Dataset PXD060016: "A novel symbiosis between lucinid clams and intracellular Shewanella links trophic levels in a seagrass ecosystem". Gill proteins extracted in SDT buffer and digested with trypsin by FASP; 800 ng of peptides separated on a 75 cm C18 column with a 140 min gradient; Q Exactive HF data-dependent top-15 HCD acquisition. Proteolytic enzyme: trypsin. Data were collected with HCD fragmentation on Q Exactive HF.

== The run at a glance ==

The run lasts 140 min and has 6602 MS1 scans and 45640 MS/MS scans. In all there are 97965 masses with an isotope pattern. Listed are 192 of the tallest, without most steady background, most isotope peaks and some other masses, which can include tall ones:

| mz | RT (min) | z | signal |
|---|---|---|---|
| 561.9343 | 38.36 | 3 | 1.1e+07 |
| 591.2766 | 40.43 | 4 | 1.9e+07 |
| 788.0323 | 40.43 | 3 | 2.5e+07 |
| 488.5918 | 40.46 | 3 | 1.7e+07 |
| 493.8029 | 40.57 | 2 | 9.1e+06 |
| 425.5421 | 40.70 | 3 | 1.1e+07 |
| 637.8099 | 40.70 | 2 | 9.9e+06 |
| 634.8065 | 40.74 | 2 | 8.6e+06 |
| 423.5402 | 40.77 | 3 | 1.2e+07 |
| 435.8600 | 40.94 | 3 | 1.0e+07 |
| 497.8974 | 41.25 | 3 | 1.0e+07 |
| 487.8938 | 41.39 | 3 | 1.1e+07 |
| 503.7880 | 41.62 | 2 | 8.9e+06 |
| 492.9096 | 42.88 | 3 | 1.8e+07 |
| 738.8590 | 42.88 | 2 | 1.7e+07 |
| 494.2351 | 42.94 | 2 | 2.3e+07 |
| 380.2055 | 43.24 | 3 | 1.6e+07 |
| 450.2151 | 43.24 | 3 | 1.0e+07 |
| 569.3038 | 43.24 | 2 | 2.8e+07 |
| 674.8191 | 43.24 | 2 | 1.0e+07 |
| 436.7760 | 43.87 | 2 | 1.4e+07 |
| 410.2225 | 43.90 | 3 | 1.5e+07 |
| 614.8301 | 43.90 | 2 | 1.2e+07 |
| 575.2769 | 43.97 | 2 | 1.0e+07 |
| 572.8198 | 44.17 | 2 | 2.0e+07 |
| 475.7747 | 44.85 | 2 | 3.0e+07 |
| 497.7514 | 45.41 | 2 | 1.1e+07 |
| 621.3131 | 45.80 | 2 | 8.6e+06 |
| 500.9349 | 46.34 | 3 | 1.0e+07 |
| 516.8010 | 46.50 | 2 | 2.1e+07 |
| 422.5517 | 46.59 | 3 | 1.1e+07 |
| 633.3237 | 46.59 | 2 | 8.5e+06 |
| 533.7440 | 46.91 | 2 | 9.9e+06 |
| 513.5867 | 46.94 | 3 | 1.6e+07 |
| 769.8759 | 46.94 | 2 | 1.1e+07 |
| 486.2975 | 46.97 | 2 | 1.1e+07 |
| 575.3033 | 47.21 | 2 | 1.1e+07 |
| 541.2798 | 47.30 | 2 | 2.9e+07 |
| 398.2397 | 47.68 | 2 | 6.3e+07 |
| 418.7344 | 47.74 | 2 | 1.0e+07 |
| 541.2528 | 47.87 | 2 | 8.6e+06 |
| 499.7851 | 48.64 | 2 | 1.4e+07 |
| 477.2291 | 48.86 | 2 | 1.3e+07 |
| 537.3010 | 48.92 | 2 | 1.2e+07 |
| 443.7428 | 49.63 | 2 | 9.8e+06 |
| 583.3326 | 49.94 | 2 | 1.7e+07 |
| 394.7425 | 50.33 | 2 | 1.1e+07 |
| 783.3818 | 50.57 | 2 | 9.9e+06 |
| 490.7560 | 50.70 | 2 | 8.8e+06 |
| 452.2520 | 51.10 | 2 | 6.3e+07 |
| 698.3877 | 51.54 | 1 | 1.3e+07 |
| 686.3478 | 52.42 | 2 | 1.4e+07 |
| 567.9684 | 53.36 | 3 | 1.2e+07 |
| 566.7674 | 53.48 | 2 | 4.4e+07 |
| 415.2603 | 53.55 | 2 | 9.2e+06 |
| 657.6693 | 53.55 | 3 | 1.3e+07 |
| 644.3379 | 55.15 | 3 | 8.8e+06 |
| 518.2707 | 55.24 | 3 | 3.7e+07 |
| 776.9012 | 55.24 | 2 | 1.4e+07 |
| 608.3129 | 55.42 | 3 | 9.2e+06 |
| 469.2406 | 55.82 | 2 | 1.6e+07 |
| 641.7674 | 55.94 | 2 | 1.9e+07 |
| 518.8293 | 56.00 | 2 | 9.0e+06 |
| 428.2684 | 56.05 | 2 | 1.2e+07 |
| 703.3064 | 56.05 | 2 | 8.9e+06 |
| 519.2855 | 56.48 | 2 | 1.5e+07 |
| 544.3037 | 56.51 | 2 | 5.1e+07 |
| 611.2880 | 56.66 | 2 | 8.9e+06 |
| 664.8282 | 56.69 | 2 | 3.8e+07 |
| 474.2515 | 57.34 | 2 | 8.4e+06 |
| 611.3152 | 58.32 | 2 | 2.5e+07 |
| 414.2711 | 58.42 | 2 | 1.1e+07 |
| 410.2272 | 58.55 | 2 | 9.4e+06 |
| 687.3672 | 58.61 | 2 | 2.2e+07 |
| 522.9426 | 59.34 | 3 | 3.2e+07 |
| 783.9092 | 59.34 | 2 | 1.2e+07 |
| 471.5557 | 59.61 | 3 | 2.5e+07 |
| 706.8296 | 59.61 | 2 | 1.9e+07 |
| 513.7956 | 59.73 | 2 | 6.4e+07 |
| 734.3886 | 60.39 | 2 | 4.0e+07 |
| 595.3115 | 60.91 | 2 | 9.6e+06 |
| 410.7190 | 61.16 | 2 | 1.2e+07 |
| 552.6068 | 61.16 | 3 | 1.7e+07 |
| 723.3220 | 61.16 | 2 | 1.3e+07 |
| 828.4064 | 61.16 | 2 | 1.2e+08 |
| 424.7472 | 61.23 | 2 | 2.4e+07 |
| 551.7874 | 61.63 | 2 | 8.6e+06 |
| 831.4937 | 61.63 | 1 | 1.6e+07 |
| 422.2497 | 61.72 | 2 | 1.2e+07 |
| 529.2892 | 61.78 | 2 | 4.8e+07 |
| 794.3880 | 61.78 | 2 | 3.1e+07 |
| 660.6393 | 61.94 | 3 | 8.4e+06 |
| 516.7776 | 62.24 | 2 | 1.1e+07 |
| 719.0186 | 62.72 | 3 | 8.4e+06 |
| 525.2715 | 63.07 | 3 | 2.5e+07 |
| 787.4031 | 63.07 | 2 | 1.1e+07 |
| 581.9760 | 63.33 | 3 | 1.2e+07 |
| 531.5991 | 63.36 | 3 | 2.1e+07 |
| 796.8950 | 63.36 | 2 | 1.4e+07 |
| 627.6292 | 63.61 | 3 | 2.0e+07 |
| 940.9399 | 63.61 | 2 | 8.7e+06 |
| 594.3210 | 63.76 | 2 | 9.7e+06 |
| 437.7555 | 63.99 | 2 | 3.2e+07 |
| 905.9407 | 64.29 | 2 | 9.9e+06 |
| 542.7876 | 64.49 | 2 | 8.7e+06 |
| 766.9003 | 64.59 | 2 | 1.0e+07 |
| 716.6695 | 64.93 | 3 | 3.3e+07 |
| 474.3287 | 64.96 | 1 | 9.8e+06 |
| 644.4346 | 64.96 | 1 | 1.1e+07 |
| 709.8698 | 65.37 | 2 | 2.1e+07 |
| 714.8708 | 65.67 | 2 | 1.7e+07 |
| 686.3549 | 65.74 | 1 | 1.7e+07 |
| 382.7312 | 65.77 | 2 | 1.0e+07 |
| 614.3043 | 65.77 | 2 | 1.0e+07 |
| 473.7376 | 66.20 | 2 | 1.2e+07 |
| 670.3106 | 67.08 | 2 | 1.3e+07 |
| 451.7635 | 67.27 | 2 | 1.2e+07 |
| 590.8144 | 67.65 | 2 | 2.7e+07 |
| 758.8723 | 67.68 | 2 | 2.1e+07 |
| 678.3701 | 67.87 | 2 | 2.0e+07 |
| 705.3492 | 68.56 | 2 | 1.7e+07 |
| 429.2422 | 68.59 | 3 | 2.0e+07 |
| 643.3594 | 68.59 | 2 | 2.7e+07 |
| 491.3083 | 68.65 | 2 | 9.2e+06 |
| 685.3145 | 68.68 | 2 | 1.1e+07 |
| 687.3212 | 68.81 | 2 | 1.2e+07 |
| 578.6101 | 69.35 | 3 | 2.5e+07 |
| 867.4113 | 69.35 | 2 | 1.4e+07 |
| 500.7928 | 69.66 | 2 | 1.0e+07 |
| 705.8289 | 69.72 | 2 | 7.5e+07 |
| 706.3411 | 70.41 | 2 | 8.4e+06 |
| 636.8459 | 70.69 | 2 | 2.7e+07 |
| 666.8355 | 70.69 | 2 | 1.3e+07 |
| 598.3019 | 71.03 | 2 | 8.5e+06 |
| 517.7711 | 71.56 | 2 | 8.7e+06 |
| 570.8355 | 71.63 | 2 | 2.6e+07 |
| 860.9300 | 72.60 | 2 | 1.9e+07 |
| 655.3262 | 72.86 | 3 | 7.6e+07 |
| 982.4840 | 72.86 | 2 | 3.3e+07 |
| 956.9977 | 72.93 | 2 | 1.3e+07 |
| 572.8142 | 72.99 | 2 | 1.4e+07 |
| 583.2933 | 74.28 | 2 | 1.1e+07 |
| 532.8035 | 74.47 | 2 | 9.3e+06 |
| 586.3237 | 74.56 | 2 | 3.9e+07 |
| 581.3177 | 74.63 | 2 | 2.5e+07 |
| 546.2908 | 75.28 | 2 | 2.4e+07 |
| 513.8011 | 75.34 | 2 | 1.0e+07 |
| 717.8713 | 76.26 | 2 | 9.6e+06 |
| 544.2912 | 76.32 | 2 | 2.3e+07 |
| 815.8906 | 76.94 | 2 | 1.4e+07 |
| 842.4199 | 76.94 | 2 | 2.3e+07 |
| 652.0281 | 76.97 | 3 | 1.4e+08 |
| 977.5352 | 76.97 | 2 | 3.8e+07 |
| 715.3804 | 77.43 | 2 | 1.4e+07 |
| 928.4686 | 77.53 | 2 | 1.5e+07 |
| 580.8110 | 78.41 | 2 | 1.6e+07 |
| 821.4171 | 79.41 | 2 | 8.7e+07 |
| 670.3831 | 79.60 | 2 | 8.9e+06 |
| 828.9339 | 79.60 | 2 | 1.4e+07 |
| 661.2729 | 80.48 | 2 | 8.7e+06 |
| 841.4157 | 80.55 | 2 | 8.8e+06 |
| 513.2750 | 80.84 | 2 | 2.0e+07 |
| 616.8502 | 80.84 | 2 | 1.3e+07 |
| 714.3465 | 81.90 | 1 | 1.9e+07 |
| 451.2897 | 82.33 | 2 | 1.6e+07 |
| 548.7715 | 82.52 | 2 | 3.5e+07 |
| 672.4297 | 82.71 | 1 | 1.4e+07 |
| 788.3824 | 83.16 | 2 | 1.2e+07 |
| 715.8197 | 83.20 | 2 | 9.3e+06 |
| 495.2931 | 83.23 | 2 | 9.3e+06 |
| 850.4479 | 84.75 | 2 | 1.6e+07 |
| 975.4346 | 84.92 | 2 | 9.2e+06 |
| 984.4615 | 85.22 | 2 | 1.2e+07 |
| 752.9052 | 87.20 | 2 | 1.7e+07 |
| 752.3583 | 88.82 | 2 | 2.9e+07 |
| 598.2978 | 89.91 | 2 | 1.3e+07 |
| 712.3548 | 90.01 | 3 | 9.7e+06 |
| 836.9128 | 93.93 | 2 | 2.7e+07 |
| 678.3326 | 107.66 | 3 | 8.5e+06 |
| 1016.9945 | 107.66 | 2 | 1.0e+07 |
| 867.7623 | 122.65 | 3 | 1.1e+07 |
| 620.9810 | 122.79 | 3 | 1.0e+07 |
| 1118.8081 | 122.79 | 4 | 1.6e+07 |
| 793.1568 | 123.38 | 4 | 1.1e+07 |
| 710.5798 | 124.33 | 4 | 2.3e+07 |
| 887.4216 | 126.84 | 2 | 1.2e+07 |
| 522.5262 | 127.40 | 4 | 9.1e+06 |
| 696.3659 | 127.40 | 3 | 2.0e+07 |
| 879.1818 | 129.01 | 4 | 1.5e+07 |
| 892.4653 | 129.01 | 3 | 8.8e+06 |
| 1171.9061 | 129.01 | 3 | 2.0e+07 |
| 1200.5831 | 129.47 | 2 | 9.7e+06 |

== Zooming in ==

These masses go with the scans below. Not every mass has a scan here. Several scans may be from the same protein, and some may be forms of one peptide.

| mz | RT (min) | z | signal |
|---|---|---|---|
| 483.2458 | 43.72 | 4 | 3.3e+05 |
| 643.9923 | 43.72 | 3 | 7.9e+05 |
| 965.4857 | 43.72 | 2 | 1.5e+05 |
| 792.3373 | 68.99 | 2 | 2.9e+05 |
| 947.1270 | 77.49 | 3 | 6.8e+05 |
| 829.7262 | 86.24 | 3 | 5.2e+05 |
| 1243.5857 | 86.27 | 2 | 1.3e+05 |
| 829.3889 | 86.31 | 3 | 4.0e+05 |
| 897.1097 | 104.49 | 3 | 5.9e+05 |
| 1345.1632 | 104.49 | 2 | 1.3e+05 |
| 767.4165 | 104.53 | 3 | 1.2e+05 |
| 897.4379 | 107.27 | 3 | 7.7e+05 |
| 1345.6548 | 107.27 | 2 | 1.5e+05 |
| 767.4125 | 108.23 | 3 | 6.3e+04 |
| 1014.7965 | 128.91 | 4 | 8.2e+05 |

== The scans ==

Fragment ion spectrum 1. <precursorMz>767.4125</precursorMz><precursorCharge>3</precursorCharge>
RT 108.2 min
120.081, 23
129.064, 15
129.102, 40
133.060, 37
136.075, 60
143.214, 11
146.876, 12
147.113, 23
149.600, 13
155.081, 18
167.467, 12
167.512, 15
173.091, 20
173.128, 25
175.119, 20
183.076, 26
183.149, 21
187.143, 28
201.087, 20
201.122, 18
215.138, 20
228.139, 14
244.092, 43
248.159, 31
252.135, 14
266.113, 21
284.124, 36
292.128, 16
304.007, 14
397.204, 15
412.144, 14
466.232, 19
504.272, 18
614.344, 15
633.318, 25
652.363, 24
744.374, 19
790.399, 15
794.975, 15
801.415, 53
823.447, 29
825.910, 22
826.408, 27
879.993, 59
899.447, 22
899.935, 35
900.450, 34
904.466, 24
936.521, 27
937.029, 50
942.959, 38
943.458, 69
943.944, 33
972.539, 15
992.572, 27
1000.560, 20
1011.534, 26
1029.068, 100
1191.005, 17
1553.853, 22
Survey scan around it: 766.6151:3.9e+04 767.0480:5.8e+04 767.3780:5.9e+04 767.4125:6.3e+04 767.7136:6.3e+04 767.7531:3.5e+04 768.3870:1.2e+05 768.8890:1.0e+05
Suggested sequence: DQGGALLFRPVELSALEQQTK, secure
Protein: Uncharacterized protein (JAZ07_24795, A0A9E4N8T6, Candidatus Thiodiazotropha)
Fragment ions:
- y19++, 1029.068
- y15++, 879.993
- y16++ iso1, 937.029
- b2, 244.092
- y1-H2O, 129.102
- y2, 248.159
- y14++, 823.447
- y16++, 936.521
- y5, 633.318
- y8, 904.466
- imm(F), 120.081
- y1, 147.113
- y18++, 1000.560
- y4, 504.272
- b5-NH3, 412.144

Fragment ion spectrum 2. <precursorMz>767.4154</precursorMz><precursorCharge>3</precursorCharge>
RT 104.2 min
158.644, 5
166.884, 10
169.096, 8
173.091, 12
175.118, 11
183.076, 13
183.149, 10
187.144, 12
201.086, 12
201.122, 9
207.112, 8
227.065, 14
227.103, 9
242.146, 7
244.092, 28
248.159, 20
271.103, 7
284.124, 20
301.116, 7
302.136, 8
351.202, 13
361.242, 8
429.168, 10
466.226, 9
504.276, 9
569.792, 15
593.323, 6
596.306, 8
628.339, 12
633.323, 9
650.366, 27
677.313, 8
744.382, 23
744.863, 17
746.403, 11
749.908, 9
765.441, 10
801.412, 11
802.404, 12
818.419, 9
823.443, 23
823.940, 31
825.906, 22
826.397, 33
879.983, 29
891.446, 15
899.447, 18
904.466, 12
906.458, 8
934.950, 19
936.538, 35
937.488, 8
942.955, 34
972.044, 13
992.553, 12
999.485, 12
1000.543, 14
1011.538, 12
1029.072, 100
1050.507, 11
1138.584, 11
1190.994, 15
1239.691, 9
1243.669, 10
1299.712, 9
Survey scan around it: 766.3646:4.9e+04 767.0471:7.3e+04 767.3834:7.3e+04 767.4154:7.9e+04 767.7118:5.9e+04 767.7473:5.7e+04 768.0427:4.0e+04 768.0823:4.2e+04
The same precursor as scan 1, but 4 min earlier. Shared peaks include that scan's y4, y5, y8, y14++, y15++, y16++, y18++ and y19++.
Suggested sequence: DQGGALLFRPVELSALEQQTK, secure
Protein: Uncharacterized protein (JAZ07_24795, A0A9E4N8T6, Candidatus Thiodiazotropha)
Fragment ions:
- y19++, 1029.072
- y16++, 936.538
- y14++ iso1, 823.940
- y15++, 879.983
- b2, 244.092
- y14++, 823.443
- y2, 248.159
- y18++, 1000.543
- b2-NH3, 227.065
- y17++, 972.044
- y8, 904.466
- b8, 802.404
- y6, 746.403
- b5, 429.168
- y13++, 749.908
- y5, 633.323
- y4, 504.276
- internal GAL, 242.146
- b3, 301.116

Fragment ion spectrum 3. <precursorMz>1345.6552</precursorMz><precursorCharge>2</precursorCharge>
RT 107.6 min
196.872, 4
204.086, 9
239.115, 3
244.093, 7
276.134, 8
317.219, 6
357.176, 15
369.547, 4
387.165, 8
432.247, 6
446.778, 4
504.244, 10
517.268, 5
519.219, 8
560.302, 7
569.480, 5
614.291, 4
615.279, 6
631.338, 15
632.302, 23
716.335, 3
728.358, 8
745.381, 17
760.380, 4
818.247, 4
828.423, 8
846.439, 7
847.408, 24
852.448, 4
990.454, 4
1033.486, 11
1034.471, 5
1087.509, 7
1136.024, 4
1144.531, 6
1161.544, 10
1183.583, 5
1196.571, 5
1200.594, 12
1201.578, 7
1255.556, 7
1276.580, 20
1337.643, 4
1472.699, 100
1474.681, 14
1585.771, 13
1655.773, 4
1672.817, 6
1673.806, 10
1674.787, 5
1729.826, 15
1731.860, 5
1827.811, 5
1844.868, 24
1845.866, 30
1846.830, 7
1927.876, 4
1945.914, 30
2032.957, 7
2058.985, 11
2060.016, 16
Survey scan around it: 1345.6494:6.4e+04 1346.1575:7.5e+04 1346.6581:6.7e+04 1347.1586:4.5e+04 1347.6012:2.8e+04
Suggested sequence: IDQFQLTN(+0.98)GSLPVDQWSEAQDVAK, probable
Protein: Uncharacterized protein (JAZ07_24795, A0A9E4N8T6, Candidatus Thiodiazotropha)
Fragment ions:
- y13, 1472.699
- y17 iso1, 1845.866
- y18, 1945.914
- y8, 847.408
- y17, 1844.868
- b5, 632.302
- y11, 1276.580
- b6, 745.381
- y16, 1729.826
- b3, 357.176
- y6, 631.338
- y14, 1585.771
- b11-H2O, 1200.594
- y9, 1033.486
- y19, 2058.985
- y10, 1161.544
- b4, 504.244
- b7-H2O, 828.423
- b6-NH3, 728.358
- internal DQFQ, 519.219
- internal QF, 276.134
- y5, 560.302
- b11-NH3, 1201.578
- b10-H2O, 1087.509
- internal DQ, 244.093
- b7, 846.439
- b5-NH3, 615.279
- y10-NH3, 1144.531
- y15, 1672.817
- y3, 317.219
- y4, 432.247
- y17-NH3, 1827.811
- y18-H2O, 1927.876
- y15-NH3, 1655.773
- y7, 760.380
- b5-H2O, 614.291

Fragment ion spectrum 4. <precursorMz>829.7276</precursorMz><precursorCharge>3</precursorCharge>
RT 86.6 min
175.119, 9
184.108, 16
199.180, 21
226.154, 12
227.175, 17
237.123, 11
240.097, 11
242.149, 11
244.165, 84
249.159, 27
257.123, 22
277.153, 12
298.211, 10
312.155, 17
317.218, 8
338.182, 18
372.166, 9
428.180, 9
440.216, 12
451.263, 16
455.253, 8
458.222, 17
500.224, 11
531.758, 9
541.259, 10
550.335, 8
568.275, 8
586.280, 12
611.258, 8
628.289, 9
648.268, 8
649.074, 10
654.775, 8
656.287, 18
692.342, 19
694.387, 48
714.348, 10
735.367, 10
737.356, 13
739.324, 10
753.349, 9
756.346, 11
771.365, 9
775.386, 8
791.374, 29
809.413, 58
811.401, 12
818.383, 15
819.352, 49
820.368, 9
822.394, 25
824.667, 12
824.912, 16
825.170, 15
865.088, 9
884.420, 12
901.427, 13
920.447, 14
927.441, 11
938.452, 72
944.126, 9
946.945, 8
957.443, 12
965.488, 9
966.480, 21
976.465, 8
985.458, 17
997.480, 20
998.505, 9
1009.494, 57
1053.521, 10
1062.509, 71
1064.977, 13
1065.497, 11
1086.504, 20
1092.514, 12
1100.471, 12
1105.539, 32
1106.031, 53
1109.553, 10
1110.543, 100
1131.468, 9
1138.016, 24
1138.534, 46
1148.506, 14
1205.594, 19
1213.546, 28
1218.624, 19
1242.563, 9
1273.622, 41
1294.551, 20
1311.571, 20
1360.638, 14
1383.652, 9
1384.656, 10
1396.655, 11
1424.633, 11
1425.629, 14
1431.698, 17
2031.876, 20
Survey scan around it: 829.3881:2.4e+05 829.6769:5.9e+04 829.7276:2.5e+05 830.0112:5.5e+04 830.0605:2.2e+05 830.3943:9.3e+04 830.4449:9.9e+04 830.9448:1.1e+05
Suggested sequence: ESLQQQGWQQYTAEDGSVIYR at M+1, secure
Protein: Uncharacterized protein (JAZ07_24795, A0A9E4N8T6, Candidatus Thiodiazotropha)
Fragment ions:
- y10, 1110.543
- y8, 938.452
- y7, 809.413
- y9, 1009.494
- y6, 694.387
- y11, 1273.622
- b10, 1213.546
- y12-H2O++, 692.342
- y2, 338.182
- b3-H2O, 312.155
- b4, 458.222
- y3, 451.263
- y8-H2O, 920.447
- b4-H2O, 440.216
- y10-H2O, 1092.514
- b5, 586.280
- b8, 957.443
- internal QQGW, 500.224
- y13-H2O++, 756.346
- y12-NH3, 1384.656
- b6, 714.348
- y1, 175.119
- b7, 771.365
- y12-H2O, 1383.652
- internal QGW, 372.166
- b7-H2O, 753.349
- b5-H2O, 568.275
- y4, 550.335

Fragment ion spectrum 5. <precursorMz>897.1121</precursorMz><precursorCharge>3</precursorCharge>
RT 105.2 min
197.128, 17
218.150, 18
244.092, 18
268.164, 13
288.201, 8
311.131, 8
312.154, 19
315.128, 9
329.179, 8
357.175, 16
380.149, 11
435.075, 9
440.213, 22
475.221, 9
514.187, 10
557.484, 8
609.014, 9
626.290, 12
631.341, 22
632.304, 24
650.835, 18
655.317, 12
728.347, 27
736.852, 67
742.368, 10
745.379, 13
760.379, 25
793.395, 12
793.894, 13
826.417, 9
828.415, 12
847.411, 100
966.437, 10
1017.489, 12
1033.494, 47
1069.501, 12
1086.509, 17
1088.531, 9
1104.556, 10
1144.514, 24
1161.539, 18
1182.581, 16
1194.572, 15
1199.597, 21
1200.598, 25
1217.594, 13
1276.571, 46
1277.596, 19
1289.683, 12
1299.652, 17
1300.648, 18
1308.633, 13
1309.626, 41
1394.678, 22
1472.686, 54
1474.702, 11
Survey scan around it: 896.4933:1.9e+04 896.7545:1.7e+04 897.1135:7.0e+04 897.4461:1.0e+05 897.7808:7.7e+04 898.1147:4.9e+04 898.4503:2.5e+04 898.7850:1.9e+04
Relative to scan 3, this peptide measures about 0.98 Da lighter. Shared peaks include that scan's b6, y6, y7, y8, y9, y10, y11 and y13.
Suggested sequence: IDQFQLTNGSLPVDQWSEAQDVAK, secure
Protein: Uncharacterized protein (JAZ07_24795, A0A9E4N8T6, Candidatus Thiodiazotropha)
Fragment ions:
- y8, 847.411
- y13++, 736.852
- y13, 1472.686
- y9, 1033.494
- y11, 1276.571
- b6-NH3, 728.347
- y7, 760.379
- b11-NH3, 1200.598
- y10-NH3, 1144.514
- b5, 632.304
- y6, 631.341
- internal PVDQ, 440.213
- b11-H2O, 1199.597
- internal PVD, 312.154
- y10, 1161.539
- y2, 218.150
- internal DQ, 244.092
- internal PV, 197.128
- b10-H2O, 1086.509
- b3, 357.175
- b11, 1217.594
- y14++ iso1, 793.894
- b6, 745.379
- b9, 1017.489
- internal PVDQW, 626.290
- b7-H2O, 828.415
- y14++, 793.395
- y7-H2O, 742.368
- internal AQD, 315.128
- a3, 329.179

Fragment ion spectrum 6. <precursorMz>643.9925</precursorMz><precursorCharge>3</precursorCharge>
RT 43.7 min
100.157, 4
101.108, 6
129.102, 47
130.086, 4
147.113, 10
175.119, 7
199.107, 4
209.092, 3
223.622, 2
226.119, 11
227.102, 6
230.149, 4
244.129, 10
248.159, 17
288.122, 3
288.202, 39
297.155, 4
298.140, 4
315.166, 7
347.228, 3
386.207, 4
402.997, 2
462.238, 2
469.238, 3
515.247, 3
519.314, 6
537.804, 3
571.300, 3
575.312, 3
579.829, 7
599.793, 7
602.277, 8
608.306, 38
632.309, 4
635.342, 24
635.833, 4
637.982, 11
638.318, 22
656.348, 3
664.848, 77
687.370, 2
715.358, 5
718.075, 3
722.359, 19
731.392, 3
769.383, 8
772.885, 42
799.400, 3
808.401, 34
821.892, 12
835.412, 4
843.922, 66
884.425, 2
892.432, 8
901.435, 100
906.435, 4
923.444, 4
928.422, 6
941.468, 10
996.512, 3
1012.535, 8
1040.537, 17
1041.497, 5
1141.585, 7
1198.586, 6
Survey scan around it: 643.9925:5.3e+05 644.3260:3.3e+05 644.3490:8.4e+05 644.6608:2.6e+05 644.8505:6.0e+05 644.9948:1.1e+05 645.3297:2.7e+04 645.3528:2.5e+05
Suggested sequence: KDAATDIPSGNRETGEIR, secure
Protein: Uncharacterized protein (JAZ07_24795, A0A9E4N8T6, Candidatus Thiodiazotropha)
Fragment ions:
- y17++, 901.435
- y12++, 664.848
- y16++, 843.922
- y14++, 772.885
- y2, 288.202
- y11++, 608.306
- y15++, 808.401
- precursor-NH3+++, 638.318
- y13++, 722.359
- b16++, 821.892
- precursor-H2O+++, 637.982
- b2-H2O, 226.119
- b2, 244.129
- b6, 602.277
- y17-H2O++, 892.432
- y1, 175.119
- y11-NH3++, 599.793
- b3, 315.166
- b2-NH3, 227.102
- a1, 101.108
- y11-NH3, 1198.586
- b7, 715.358
- b3-H2O, 297.155
- y16-NH3++, 835.412
- b4, 386.207
- b3-NH3, 298.140
- y15-H2O++, 799.400
- b5-H2O, 469.238
- y5, 575.312
- a7, 687.370

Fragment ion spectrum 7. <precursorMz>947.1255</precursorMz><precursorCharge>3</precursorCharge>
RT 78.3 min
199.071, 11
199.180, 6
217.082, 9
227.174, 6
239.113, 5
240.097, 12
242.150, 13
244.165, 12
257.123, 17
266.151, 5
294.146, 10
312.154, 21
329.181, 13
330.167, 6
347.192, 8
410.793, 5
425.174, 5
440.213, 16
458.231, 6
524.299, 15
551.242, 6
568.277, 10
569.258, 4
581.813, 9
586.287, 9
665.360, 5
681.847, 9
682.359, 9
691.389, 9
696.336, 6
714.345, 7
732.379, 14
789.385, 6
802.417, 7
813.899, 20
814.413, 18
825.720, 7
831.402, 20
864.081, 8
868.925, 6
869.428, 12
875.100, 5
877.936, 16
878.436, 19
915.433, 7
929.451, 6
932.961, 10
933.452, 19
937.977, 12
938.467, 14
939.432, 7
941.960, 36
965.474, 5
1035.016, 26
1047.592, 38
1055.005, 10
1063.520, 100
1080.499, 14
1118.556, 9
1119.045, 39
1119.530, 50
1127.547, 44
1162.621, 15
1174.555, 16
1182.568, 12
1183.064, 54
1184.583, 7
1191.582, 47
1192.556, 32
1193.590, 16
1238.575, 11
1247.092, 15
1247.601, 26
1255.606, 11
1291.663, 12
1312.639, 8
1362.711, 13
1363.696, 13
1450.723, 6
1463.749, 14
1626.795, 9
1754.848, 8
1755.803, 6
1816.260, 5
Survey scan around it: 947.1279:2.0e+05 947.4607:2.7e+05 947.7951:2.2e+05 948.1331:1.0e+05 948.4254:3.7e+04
Suggested sequence: ESLQQQGWQQYTAEDGSVIYRQPK, secure
Protein: Uncharacterized protein (JAZ07_24795, A0A9E4N8T6, Candidatus Thiodiazotropha)
Fragment ions:
- y18++, 1063.520
- y20-NH3++, 1183.064
- y20++, 1191.582
- y19++, 1127.547
- y19-NH3++, 1119.045
- y9, 1047.592
- y16++, 941.960
- y21-NH3++ iso1, 1247.601
- y17++, 1035.016
- b3-H2O, 312.154
- y14++, 813.899
- y15++ iso1, 878.436
- y16-NH3++, 933.452
- internal QQ, 257.123
- b4-H2O, 440.213
- y15++, 877.936
- y10, 1162.621
- y21-NH3++, 1247.092
- y9++, 524.299
- y13, 1463.749
- y13++, 732.379
- internal LQ, 242.150
- internal SLQ, 329.181
- y12, 1362.711
- y15-NH3++, 869.428
- y2, 244.165
- y11, 1291.663
- y20-H2O++, 1182.568
- y21++, 1255.606
- b2-H2O, 199.071
- y18-NH3++, 1055.005
- b5-H2O, 568.277
- y16-H2O++, 932.961
- y5, 691.389
- y14, 1626.795
- y10++, 581.813
- b5, 586.287
- y19-H2O++, 1118.556
- b2, 217.082
- y12++, 681.847
- y15, 1754.848
- b8-H2O, 939.432
- b6, 714.345
- b3, 330.167
- y15-H2O++, 868.925
- b4, 458.231
- b6-H2O, 696.336
- y22+++, 875.100
- b5-NH3, 569.258

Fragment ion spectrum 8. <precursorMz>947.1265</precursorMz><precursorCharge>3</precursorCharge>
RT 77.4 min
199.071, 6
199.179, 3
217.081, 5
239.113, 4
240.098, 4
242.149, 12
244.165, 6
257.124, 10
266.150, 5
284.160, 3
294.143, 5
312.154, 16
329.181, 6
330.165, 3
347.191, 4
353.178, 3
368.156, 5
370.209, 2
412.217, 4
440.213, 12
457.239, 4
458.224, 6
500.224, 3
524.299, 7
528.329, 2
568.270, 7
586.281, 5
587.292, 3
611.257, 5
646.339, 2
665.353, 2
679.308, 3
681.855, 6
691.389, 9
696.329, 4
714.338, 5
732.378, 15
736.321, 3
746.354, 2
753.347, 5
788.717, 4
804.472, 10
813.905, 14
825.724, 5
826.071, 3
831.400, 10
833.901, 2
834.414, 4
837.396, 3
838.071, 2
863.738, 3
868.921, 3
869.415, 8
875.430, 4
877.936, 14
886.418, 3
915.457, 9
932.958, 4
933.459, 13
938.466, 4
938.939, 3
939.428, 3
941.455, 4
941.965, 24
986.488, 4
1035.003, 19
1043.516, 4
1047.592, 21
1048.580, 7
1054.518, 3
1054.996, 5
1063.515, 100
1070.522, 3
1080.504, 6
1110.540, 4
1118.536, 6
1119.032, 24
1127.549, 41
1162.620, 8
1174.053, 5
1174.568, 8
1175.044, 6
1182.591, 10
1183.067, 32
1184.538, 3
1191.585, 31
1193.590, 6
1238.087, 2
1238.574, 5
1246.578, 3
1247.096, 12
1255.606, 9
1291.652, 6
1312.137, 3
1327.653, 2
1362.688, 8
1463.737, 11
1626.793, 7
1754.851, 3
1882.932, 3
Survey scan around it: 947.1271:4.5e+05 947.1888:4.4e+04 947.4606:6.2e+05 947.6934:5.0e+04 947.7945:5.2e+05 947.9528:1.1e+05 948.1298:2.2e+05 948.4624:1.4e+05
The same precursor as scan 7. The peaks in common include scan 7's y15, y15++, y16++, y17++, y18++, y19++, y20++ and y21++.
Suggested sequence: ESLQQQGWQQYTAEDGSVIYRQPK, secure
Protein: Uncharacterized protein (JAZ07_24795, A0A9E4N8T6, Candidatus Thiodiazotropha)
Fragment ions:
- y18++, 1063.515
- y19++, 1127.549
- y20-NH3++, 1183.067
- y20++, 1191.585
- y19-NH3++, 1119.032
- y16++, 941.965
- y9, 1047.592
- y17++, 1035.003
- b3-H2O, 312.154
- y13++, 732.378
- y14++, 813.905
- y15++, 877.936
- y16-NH3++, 933.459
- y21-NH3++, 1247.096
- internal LQ, 242.149
- b4-H2O, 440.213
- y13, 1463.737
- internal QQ, 257.124
- y6, 804.472
- y21++, 1255.606
- y5, 691.389
- y10, 1162.620
- y15-NH3++, 869.415
- y12, 1362.688
- b5-H2O, 568.270
- y14, 1626.793
- y9++, 524.299
- b2-H2O, 199.071
- y11, 1291.652
- internal SLQ, 329.181
- y2, 244.165
- y19-H2O++, 1118.536
- b4, 458.224
- y12++, 681.855
- b7-H2O, 753.347
- b2, 217.081
- b5, 586.281
- y18-NH3++, 1054.996
- b6, 714.338
- precursor-NH3+++, 941.455
- b6-H2O, 696.329
- y16-H2O++, 932.958
- internal SLQQ, 457.239
- internal QQGW, 500.224
- y21-H2O++, 1246.578
- y16, 1882.932
- b3, 330.165
- y15, 1754.851
- y22++, 1312.137
- y18-H2O++, 1054.518
- b8-H2O, 939.428
- y15-H2O++, 868.921
- y11++, 646.339
- internal LQQ, 370.209
- y4, 528.329

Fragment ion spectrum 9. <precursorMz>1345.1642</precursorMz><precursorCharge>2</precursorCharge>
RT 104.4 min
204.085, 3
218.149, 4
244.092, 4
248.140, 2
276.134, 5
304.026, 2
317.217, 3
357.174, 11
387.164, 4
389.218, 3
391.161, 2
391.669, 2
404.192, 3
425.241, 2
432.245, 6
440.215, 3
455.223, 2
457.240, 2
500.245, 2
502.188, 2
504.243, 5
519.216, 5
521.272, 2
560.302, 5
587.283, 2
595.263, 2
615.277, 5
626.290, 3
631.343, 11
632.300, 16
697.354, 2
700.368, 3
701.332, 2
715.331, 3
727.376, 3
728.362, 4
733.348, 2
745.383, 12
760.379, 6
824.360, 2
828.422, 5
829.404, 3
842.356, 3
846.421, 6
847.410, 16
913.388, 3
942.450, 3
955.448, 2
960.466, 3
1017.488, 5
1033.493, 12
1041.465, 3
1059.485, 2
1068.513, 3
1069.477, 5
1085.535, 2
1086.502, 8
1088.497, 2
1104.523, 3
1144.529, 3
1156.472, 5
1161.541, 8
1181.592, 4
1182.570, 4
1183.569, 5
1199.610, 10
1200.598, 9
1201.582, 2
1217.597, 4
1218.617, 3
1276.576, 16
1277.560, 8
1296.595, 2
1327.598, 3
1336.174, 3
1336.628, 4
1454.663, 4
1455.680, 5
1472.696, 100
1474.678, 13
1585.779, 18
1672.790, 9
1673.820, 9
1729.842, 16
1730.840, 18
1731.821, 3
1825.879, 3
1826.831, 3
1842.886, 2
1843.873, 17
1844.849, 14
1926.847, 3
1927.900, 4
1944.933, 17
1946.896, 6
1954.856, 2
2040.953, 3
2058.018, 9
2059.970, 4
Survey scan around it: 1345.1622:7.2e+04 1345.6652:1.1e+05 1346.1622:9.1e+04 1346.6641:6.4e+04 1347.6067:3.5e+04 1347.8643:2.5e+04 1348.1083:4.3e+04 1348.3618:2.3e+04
The same neutral mass as scan 5, at another charge. The peaks in common include scan 5's y2, y6, y7, y8, y9, y10, y11 and y13.
Suggested sequence: IDQFQLTNGSLPVDQWSEAQDVAK, secure
Protein: Uncharacterized protein (JAZ07_24795, A0A9E4N8T6, Candidatus Thiodiazotropha)
Fragment ions:
- y13, 1472.696
- y16 iso1, 1730.840
- y14, 1585.779
- y17, 1843.873
- y18, 1944.933
- y8, 847.410
- b5, 632.300
- y11, 1276.576
- y16, 1729.842
- y9, 1033.493
- b6, 745.383
- y6, 631.343
- b3, 357.174
- b11-H2O, 1199.610
- y15, 1672.790
- y19, 2058.018
- b11-NH3, 1200.598
- y10, 1161.541
- b10-H2O, 1086.502
- y7, 760.379
- y4, 432.245
- b7, 846.421
- b4, 504.243
- b9, 1017.488
- y5, 560.302
- b7-H2O, 828.422
- b5-NH3, 615.277
- y13-NH3, 1455.680
- internal QF, 276.134
- internal DQFQ, 519.216
- b6-NH3, 728.362
- b11, 1217.597
- y13-H2O, 1454.663
- y18-NH3, 1927.900
- internal DQ, 244.092
- precursor-NH3++, 1336.628
- y2, 218.149
- b7-NH3, 829.404
- y17-NH3, 1826.831
- b10, 1104.523
- internal FQL, 389.218
- b8, 960.466
- y3, 317.217
- y10-NH3, 1144.529
- b16-NH3, 1825.879
- b8-H2O, 942.450
- internal QFQ, 404.192
- b18-H2O, 2040.953
- internal PVDQW, 626.290
- b6-H2O, 727.376
- internal LPVD, 425.241
- internal QF-CO, 248.140
- b16, 1842.886
- internal DQF, 391.161
- internal QLTN, 457.240

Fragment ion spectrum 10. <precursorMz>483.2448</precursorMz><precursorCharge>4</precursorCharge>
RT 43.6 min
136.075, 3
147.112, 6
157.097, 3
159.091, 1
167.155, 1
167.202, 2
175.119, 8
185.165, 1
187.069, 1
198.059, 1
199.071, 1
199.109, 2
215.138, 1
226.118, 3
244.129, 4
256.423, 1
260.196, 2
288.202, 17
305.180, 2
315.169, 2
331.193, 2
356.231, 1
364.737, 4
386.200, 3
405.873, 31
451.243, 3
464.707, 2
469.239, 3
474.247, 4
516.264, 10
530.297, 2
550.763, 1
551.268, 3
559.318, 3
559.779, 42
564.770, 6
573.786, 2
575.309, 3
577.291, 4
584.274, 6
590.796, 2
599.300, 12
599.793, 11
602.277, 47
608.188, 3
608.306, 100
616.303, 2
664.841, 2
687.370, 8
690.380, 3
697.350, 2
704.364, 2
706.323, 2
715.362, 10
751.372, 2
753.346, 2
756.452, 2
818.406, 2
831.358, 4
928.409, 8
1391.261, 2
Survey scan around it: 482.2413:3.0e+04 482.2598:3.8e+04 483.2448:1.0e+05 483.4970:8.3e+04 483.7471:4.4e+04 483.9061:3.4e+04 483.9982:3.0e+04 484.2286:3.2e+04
Same neutral mass as scan 6, in a different charge state and at about the same time. The peaks in common include scan 6's b4, b6, b7, y1, y2, y5, y11++ and y12++.
Suggested sequence: KDAATDIPSGNRETGEIR, secure
Protein: Uncharacterized protein (JAZ07_24795, A0A9E4N8T6, Candidatus Thiodiazotropha)
Fragment ions:
- y11++, 608.306
- b6, 602.277
- y10++, 559.779
- y11+++, 405.873
- y2, 288.202
- y11-H2O++, 599.300
- y11-NH3++, 599.793
- y9++, 516.264
- b7, 715.362
- y1, 175.119
- a7, 687.370
- b2, 244.129
- b4, 386.200
- b2-H2O, 226.118
- b5-H2O, 469.239
- y10-NH3++, 551.268
- y5, 575.309
- y12++, 664.841
- b3, 315.169
- b7-H2O, 697.350
- internal DA, 187.069

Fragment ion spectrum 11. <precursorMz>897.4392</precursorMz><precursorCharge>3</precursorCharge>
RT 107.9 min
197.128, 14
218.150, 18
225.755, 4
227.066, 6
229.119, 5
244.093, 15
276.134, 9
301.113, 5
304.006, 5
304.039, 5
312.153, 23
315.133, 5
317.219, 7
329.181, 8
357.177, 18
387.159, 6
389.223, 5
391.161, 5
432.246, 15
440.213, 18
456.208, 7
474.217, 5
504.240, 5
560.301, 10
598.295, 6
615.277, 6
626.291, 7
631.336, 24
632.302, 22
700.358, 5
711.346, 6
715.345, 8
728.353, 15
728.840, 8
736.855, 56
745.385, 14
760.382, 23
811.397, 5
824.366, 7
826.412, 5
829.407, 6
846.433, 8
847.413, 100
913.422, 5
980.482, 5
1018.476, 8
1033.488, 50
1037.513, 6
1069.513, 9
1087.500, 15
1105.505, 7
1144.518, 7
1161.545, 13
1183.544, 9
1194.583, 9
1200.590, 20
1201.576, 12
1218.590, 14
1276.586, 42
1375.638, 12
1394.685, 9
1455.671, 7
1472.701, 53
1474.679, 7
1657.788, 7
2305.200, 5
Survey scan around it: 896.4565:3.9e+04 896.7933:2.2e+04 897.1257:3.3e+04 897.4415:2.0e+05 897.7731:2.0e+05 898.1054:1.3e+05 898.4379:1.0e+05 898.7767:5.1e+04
The same neutral mass as scan 3, in a different charge state and at about the same time. Recurring here: that scan's y5, y6, y7, y8, y9, y10, y11 and y13.
Suggested sequence: IDQFQLTN(+0.98)GSLPVDQWSEAQDVAK, probable
Protein: Uncharacterized protein (JAZ07_24795, A0A9E4N8T6, Candidatus Thiodiazotropha)
Fragment ions:
- y8, 847.413
- y13++, 736.855
- y13, 1472.701
- y9, 1033.488
- y11, 1276.586
- y6, 631.336
- internal PVD, 312.153
- y7, 760.382
- b5, 632.302
- b11-H2O, 1200.590
- b3, 357.177
- internal PVDQ, 440.213
- y2, 218.150
- b10-H2O, 1087.500
- y4, 432.246
- b6-NH3, 728.353
- internal DQ, 244.093
- internal PV, 197.128
- b11, 1218.590
- b6, 745.385
- y10, 1161.545
- b11-NH3, 1201.576
- y12, 1375.638
- y5, 560.301
- internal QF, 276.134
- b9, 1018.476
- b7, 846.433
- a3, 329.181
- y3, 317.219
- internal PVDQW, 626.291
- b15, 1657.788
- y10-NH3, 1144.518
- y13-NH3, 1455.671
- b10, 1105.505
- b7-NH3, 829.407
- b5-NH3, 615.277
- internal DQF, 391.161
- b4, 504.240
- b2, 229.119

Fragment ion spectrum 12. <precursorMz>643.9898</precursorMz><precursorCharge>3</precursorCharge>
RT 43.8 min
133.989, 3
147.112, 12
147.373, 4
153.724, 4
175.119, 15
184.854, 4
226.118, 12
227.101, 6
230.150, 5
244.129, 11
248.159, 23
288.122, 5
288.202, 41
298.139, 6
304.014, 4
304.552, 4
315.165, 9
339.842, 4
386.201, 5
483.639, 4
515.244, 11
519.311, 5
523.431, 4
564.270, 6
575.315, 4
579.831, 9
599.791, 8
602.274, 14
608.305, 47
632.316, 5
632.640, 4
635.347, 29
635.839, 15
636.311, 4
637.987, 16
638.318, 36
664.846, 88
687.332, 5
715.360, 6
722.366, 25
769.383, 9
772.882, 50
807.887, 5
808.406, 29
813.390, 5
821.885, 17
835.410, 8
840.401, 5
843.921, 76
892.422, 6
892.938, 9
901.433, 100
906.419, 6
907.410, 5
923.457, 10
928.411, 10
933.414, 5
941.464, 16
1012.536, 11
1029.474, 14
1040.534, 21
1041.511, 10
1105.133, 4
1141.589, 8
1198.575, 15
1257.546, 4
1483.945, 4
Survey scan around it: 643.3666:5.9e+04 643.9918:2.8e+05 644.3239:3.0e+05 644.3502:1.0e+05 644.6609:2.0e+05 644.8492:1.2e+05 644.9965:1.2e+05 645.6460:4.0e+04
Same neutral mass as scan 10, at another charge and at about the same time. The peaks in common include that scan's b4, b6, b7, y1, y2, y5, y11++ and y12++.
Suggested sequence: KDAATDIPSGNRETGEIR, probable
Protein: Uncharacterized protein (JAZ07_24795, A0A9E4N8T6, Candidatus Thiodiazotropha)
Fragment ions:
- y17++, 901.433
- y12++, 664.846
- y16++, 843.921
- y14++, 772.882
- y11++, 608.305
- y2, 288.202
- precursor-NH3+++, 638.318
- y15++, 808.406
- y13++, 722.366
- b16++, 821.885
- precursor-H2O+++, 637.987
- y11-NH3, 1198.575
- y1, 175.119
- b6, 602.274
- b2-H2O, 226.118
- b2, 244.129
- b3, 315.165
- y11-NH3++, 599.791
- y16-NH3++, 835.410
- y17-H2O++, 892.422
- b2-NH3, 227.101
- b3-NH3, 298.139
- b7, 715.360
- b4, 386.201
- y6-NH3, 687.332
- y5, 575.315

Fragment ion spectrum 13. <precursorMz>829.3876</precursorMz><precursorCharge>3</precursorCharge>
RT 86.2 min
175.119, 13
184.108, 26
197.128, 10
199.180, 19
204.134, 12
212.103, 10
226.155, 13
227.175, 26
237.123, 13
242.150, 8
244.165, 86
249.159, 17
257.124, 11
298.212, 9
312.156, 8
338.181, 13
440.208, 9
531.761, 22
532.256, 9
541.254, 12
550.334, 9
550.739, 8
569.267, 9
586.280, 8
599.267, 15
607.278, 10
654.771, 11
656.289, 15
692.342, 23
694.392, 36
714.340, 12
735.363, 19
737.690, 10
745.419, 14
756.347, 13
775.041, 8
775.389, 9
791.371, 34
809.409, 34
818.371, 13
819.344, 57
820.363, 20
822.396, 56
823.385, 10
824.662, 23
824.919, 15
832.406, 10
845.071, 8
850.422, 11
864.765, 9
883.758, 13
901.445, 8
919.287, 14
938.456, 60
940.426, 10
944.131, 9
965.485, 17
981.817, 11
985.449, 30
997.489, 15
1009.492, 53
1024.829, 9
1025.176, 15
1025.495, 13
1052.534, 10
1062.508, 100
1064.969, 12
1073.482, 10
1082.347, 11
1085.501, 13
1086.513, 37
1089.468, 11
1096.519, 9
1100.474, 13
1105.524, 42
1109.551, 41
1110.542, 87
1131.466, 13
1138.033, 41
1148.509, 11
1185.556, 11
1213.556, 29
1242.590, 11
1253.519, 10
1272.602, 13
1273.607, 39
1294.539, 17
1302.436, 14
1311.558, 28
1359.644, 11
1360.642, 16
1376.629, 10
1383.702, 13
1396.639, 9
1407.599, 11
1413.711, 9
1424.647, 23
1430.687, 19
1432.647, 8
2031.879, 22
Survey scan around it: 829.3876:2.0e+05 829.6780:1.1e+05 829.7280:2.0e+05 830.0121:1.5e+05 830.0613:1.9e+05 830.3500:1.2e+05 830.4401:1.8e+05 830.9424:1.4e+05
Relative to scan 7, this peptide measures about 353.21 Da lighter. Recurring here: scan 7's b5 and b6. Shifted by that mass: scan 7's y5 to 338.181 (y2 here), y9 to 694.392 (y6 here), y10 to 809.409 (y7 here), y11 to 938.456 (y8 here), y12 to 1009.492 (y9 here).
Suggested sequence: ESLQQQGWQQYTAEDGSVIYR, probable
Protein: Uncharacterized protein (JAZ07_24795, A0A9E4N8T6, Candidatus Thiodiazotropha)
Fragment ions:
- y10, 1110.542
- y8, 938.456
- y9, 1009.492
- y11, 1273.607
- y6, 694.392
- y7, 809.409
- b10, 1213.556
- y1, 175.119
- b9, 1085.501
- y2, 338.181
- b6, 714.340
- a10, 1185.556
- precursor-H2O+++, 823.385
- b11, 1376.629
- y4, 550.334
- b4-H2O, 440.208
- b3-H2O, 312.156
- b5, 586.280

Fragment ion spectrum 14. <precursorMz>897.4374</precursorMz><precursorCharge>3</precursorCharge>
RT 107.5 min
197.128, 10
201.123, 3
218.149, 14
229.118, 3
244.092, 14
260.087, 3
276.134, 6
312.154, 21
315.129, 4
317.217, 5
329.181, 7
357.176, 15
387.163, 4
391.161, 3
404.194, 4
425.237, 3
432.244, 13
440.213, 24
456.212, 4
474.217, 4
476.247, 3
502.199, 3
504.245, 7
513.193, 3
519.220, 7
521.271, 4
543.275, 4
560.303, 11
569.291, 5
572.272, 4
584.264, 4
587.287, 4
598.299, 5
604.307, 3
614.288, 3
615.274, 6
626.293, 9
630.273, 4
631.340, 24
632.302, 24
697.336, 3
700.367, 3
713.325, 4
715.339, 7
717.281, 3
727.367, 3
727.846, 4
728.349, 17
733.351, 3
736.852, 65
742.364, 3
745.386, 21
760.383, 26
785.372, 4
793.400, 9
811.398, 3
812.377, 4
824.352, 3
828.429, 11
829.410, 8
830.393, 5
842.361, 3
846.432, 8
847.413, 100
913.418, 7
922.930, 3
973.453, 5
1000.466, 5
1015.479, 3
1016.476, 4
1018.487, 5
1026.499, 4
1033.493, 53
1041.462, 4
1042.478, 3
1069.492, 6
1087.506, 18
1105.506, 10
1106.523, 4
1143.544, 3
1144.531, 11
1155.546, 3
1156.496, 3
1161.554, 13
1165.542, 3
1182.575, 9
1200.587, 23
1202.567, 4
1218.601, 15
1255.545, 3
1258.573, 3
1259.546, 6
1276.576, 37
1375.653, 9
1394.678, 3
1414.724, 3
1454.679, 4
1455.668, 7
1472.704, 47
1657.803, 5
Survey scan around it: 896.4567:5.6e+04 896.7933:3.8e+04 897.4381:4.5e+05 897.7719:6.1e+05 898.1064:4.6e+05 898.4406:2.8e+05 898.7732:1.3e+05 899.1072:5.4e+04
Same precursor as scan 11 and at about the same time. The peaks in common include scan 11's y7, y8, y9, y10, y11, y12, y13 and y13++.
Suggested sequence: IDQFQLTN(+0.98)GSLPVDQWSEAQDVAK, probable
Protein: Uncharacterized protein (JAZ07_24795, A0A9E4N8T6, Candidatus Thiodiazotropha)
Fragment ions:
- y8, 847.413
- y13++, 736.852
- y9, 1033.493
- y13, 1472.704
- y11, 1276.576
- y7, 760.383
- internal PVDQ, 440.213
- b5, 632.302
- y6, 631.340
- b11-H2O, 1200.587
- internal PVD, 312.154
- b6, 745.386
- b10-H2O, 1087.506
- b3, 357.176
- b11, 1218.601
- y2, 218.149
- internal DQ, 244.092
- y10, 1161.554
- y4, 432.244
- y5, 560.303
- y10-NH3, 1144.531
- b7-H2O, 828.429
- internal PV, 197.128
- b10, 1105.506
- y14++, 793.400
- y12, 1375.653
- internal PVDQW, 626.293
- b7-NH3, 829.410
- b7, 846.432
- b4, 504.245
- a3, 329.181
- internal DQFQ, 519.220
- y13-NH3, 1455.668
- internal QF, 276.134
- b5-NH3, 615.274
- y11-NH3, 1259.546
- y3, 317.217
- b9, 1018.487
- y18++, 973.453
- y8-NH3, 830.393
- b9-H2O, 1000.466
- b15, 1657.803
- y10-H2O++, 572.272
- y13-H2O++, 727.846
- internal AQD, 315.129
- y9-NH3, 1016.476
- y13-H2O, 1454.679
- y11-NH3++, 630.273
- internal QFQ, 404.194
- y5-NH3, 543.275
- internal PVDQWS, 713.325
- y7-H2O, 742.364
- internal DQF, 391.161
- b2, 229.118
- y10-H2O, 1143.544
- a4, 476.247
- a5, 604.307
- y17++, 922.930
- y9-H2O, 1015.479
- internal LPVD, 425.237
- b13, 1414.724
- a2, 201.123
- y11-H2O, 1258.573
- b5-H2O, 614.288
- internal N(+0.98)GS, 260.087

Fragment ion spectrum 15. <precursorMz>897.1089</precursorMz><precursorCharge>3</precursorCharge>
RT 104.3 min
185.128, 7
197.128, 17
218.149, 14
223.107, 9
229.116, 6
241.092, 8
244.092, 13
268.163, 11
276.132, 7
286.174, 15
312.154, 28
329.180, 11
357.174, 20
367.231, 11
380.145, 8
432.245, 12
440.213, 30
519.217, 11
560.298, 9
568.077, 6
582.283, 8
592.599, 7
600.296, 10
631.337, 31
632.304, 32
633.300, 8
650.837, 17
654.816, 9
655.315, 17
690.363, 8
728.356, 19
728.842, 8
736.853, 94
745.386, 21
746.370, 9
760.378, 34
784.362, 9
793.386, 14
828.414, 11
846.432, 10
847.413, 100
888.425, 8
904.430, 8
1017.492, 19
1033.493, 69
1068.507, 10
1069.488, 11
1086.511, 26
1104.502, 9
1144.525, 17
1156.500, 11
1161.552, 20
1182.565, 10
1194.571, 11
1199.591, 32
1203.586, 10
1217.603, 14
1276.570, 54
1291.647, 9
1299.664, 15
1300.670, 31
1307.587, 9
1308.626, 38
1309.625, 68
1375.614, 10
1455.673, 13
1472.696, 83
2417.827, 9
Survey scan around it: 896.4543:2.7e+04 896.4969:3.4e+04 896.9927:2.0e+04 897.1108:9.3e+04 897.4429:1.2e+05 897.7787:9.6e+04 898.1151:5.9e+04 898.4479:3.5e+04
Same neutral mass as scan 9, in a different charge state and at about the same time. Shared peaks include that scan's y5, y6, y7, y8, y9, y10, y11 and y13.
Suggested sequence: IDQFQLTNGSLPVDQWSEAQDVAK, secure
Protein: Uncharacterized protein (JAZ07_24795, A0A9E4N8T6, Candidatus Thiodiazotropha)
Fragment ions:
- y8, 847.413
- y13++, 736.853
- y13, 1472.696
- y9, 1033.493
- y11, 1276.570
- y7, 760.378
- b5, 632.304
- b11-H2O, 1199.591
- y6, 631.337
- internal PVDQ, 440.213
- internal PVD, 312.154
- b10-H2O, 1086.511
- b6, 745.386
- y10, 1161.552
- b3, 357.174
- b6-NH3, 728.356
- b9, 1017.492
- internal PV, 197.128
- y10-NH3, 1144.525
- y2, 218.149
- b11, 1217.603
- y14++, 793.386
- internal DQ, 244.092
- y13-NH3, 1455.673
- y4, 432.245
- b7-H2O, 828.414
- a3, 329.180
- internal DQFQ, 519.217
- b7, 846.432
- y5, 560.298
- internal QF, 276.132
- b2, 229.116

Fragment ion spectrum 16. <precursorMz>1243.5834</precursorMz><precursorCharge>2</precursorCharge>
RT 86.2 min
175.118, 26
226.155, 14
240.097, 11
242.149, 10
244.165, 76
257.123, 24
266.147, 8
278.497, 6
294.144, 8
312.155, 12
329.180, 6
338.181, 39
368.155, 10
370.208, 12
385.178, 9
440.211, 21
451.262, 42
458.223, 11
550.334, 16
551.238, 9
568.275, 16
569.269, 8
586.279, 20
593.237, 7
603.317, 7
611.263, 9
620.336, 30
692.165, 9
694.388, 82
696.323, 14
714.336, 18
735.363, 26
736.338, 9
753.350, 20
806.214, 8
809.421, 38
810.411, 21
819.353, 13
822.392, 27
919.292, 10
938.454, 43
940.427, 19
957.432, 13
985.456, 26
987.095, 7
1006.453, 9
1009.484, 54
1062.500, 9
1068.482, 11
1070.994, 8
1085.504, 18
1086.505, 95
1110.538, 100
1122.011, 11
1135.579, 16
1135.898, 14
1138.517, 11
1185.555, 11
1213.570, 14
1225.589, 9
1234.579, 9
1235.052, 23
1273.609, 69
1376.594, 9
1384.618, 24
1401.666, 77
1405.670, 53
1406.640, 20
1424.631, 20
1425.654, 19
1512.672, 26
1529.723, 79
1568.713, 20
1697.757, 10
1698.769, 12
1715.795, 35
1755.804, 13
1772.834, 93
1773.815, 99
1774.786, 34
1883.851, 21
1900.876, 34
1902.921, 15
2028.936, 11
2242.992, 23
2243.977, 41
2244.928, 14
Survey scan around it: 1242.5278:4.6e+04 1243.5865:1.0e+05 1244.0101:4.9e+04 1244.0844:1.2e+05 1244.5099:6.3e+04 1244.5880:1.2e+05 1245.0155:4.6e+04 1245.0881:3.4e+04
Same neutral mass as scan 13, at another charge and at about the same time. The peaks in common include scan 13's y2, y4, y6, y7, y8, y9, y10 and y11.
Suggested sequence: ESLQQQGWQQYTAEDGSVIYR, secure
Protein: Uncharacterized protein (JAZ07_24795, A0A9E4N8T6, Candidatus Thiodiazotropha)
Fragment ions:
- y10, 1110.538
- y15, 1772.834
- y6, 694.388
- y13, 1529.723
- y12, 1401.666
- y11, 1273.609
- y9, 1009.484
- y8, 938.454
- y3, 451.262
- y2, 338.181
- y7, 809.421
- y14, 1715.795
- b15-H2O, 1774.786
- y16, 1900.876
- y5-NH3, 620.336
- y13-NH3, 1512.672
- y1, 175.118
- y12-NH3, 1384.618
- internal QQ, 257.123
- precursor-NH3++, 1235.052
- y16-NH3, 1883.851
- b4-H2O, 440.211
- b5, 586.279
- b7-H2O, 753.350
- b8-NH3, 940.427
- b6, 714.336
- b9, 1085.504
- b5-H2O, 568.275
- y4, 550.334
- b6-H2O, 696.323
- b10, 1213.570
- b8, 957.432
- y15-NH3, 1755.804
- y14-NH3, 1698.769
- internal LQQ, 370.208
- b3-H2O, 312.155
- a10, 1185.555
- y17, 2028.936
- b4, 458.223
- b9-NH3, 1068.482
- internal LQ, 242.149
- precursor-H2O++, 1234.579
- y17-NH3++, 1006.453
- internal SLQ, 329.180

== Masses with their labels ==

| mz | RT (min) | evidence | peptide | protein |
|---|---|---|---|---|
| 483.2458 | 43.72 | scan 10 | KDAATDIPSGNRETGEIR | Uncharacterized protein (A0A9E4N8T6) |
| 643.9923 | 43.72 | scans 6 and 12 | KDAATDIPSGNRETGEIR | Uncharacterized protein (A0A9E4N8T6) |
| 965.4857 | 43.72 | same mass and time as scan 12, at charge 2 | KDAATDIPSGNRETGEIR | Uncharacterized protein (A0A9E4N8T6) |
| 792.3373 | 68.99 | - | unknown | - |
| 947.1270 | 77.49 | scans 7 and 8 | ESLQQQGWQQYTAEDGSVIYRQPK | Uncharacterized protein (A0A9E4N8T6) |
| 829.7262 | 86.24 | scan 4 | ESLQQQGWQQYTAEDGSVIYR at M+1 | Uncharacterized protein (A0A9E4N8T6) |
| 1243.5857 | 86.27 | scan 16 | ESLQQQGWQQYTAEDGSVIYR | Uncharacterized protein (A0A9E4N8T6) |
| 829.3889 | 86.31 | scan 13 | ESLQQQGWQQYTAEDGSVIYR | Uncharacterized protein (A0A9E4N8T6) |
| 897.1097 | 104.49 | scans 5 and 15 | IDQFQLTNGSLPVDQWSEAQDVAK | Uncharacterized protein (A0A9E4N8T6) |
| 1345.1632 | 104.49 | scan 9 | IDQFQLTNGSLPVDQWSEAQDVAK | Uncharacterized protein (A0A9E4N8T6) |
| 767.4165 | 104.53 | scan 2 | DQGGALLFRPVELSALEQQTK | Uncharacterized protein (A0A9E4N8T6) |
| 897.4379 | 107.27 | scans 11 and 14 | IDQFQLTN(+0.98)GSLPVDQWSEAQDVAK | Uncharacterized protein (A0A9E4N8T6) |
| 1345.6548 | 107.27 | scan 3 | IDQFQLTN(+0.98)GSLPVDQWSEAQDVAK | Uncharacterized protein (A0A9E4N8T6) |
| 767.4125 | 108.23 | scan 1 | DQGGALLFRPVELSALEQQTK | Uncharacterized protein (A0A9E4N8T6) |
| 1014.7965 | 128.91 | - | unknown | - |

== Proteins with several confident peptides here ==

- Scans 1, 2, 3, 4, 5, 6, 7, 8, 9, 10, 11, 12, 13, 14, 15 and 16: 5 peptides of Uncharacterized protein (JAZ07_24795, A0A9E4N8T6, Candidatus Thiodiazotropha). These scans cover residues 41-82, 151-171 and 183-206 of its 259 residues.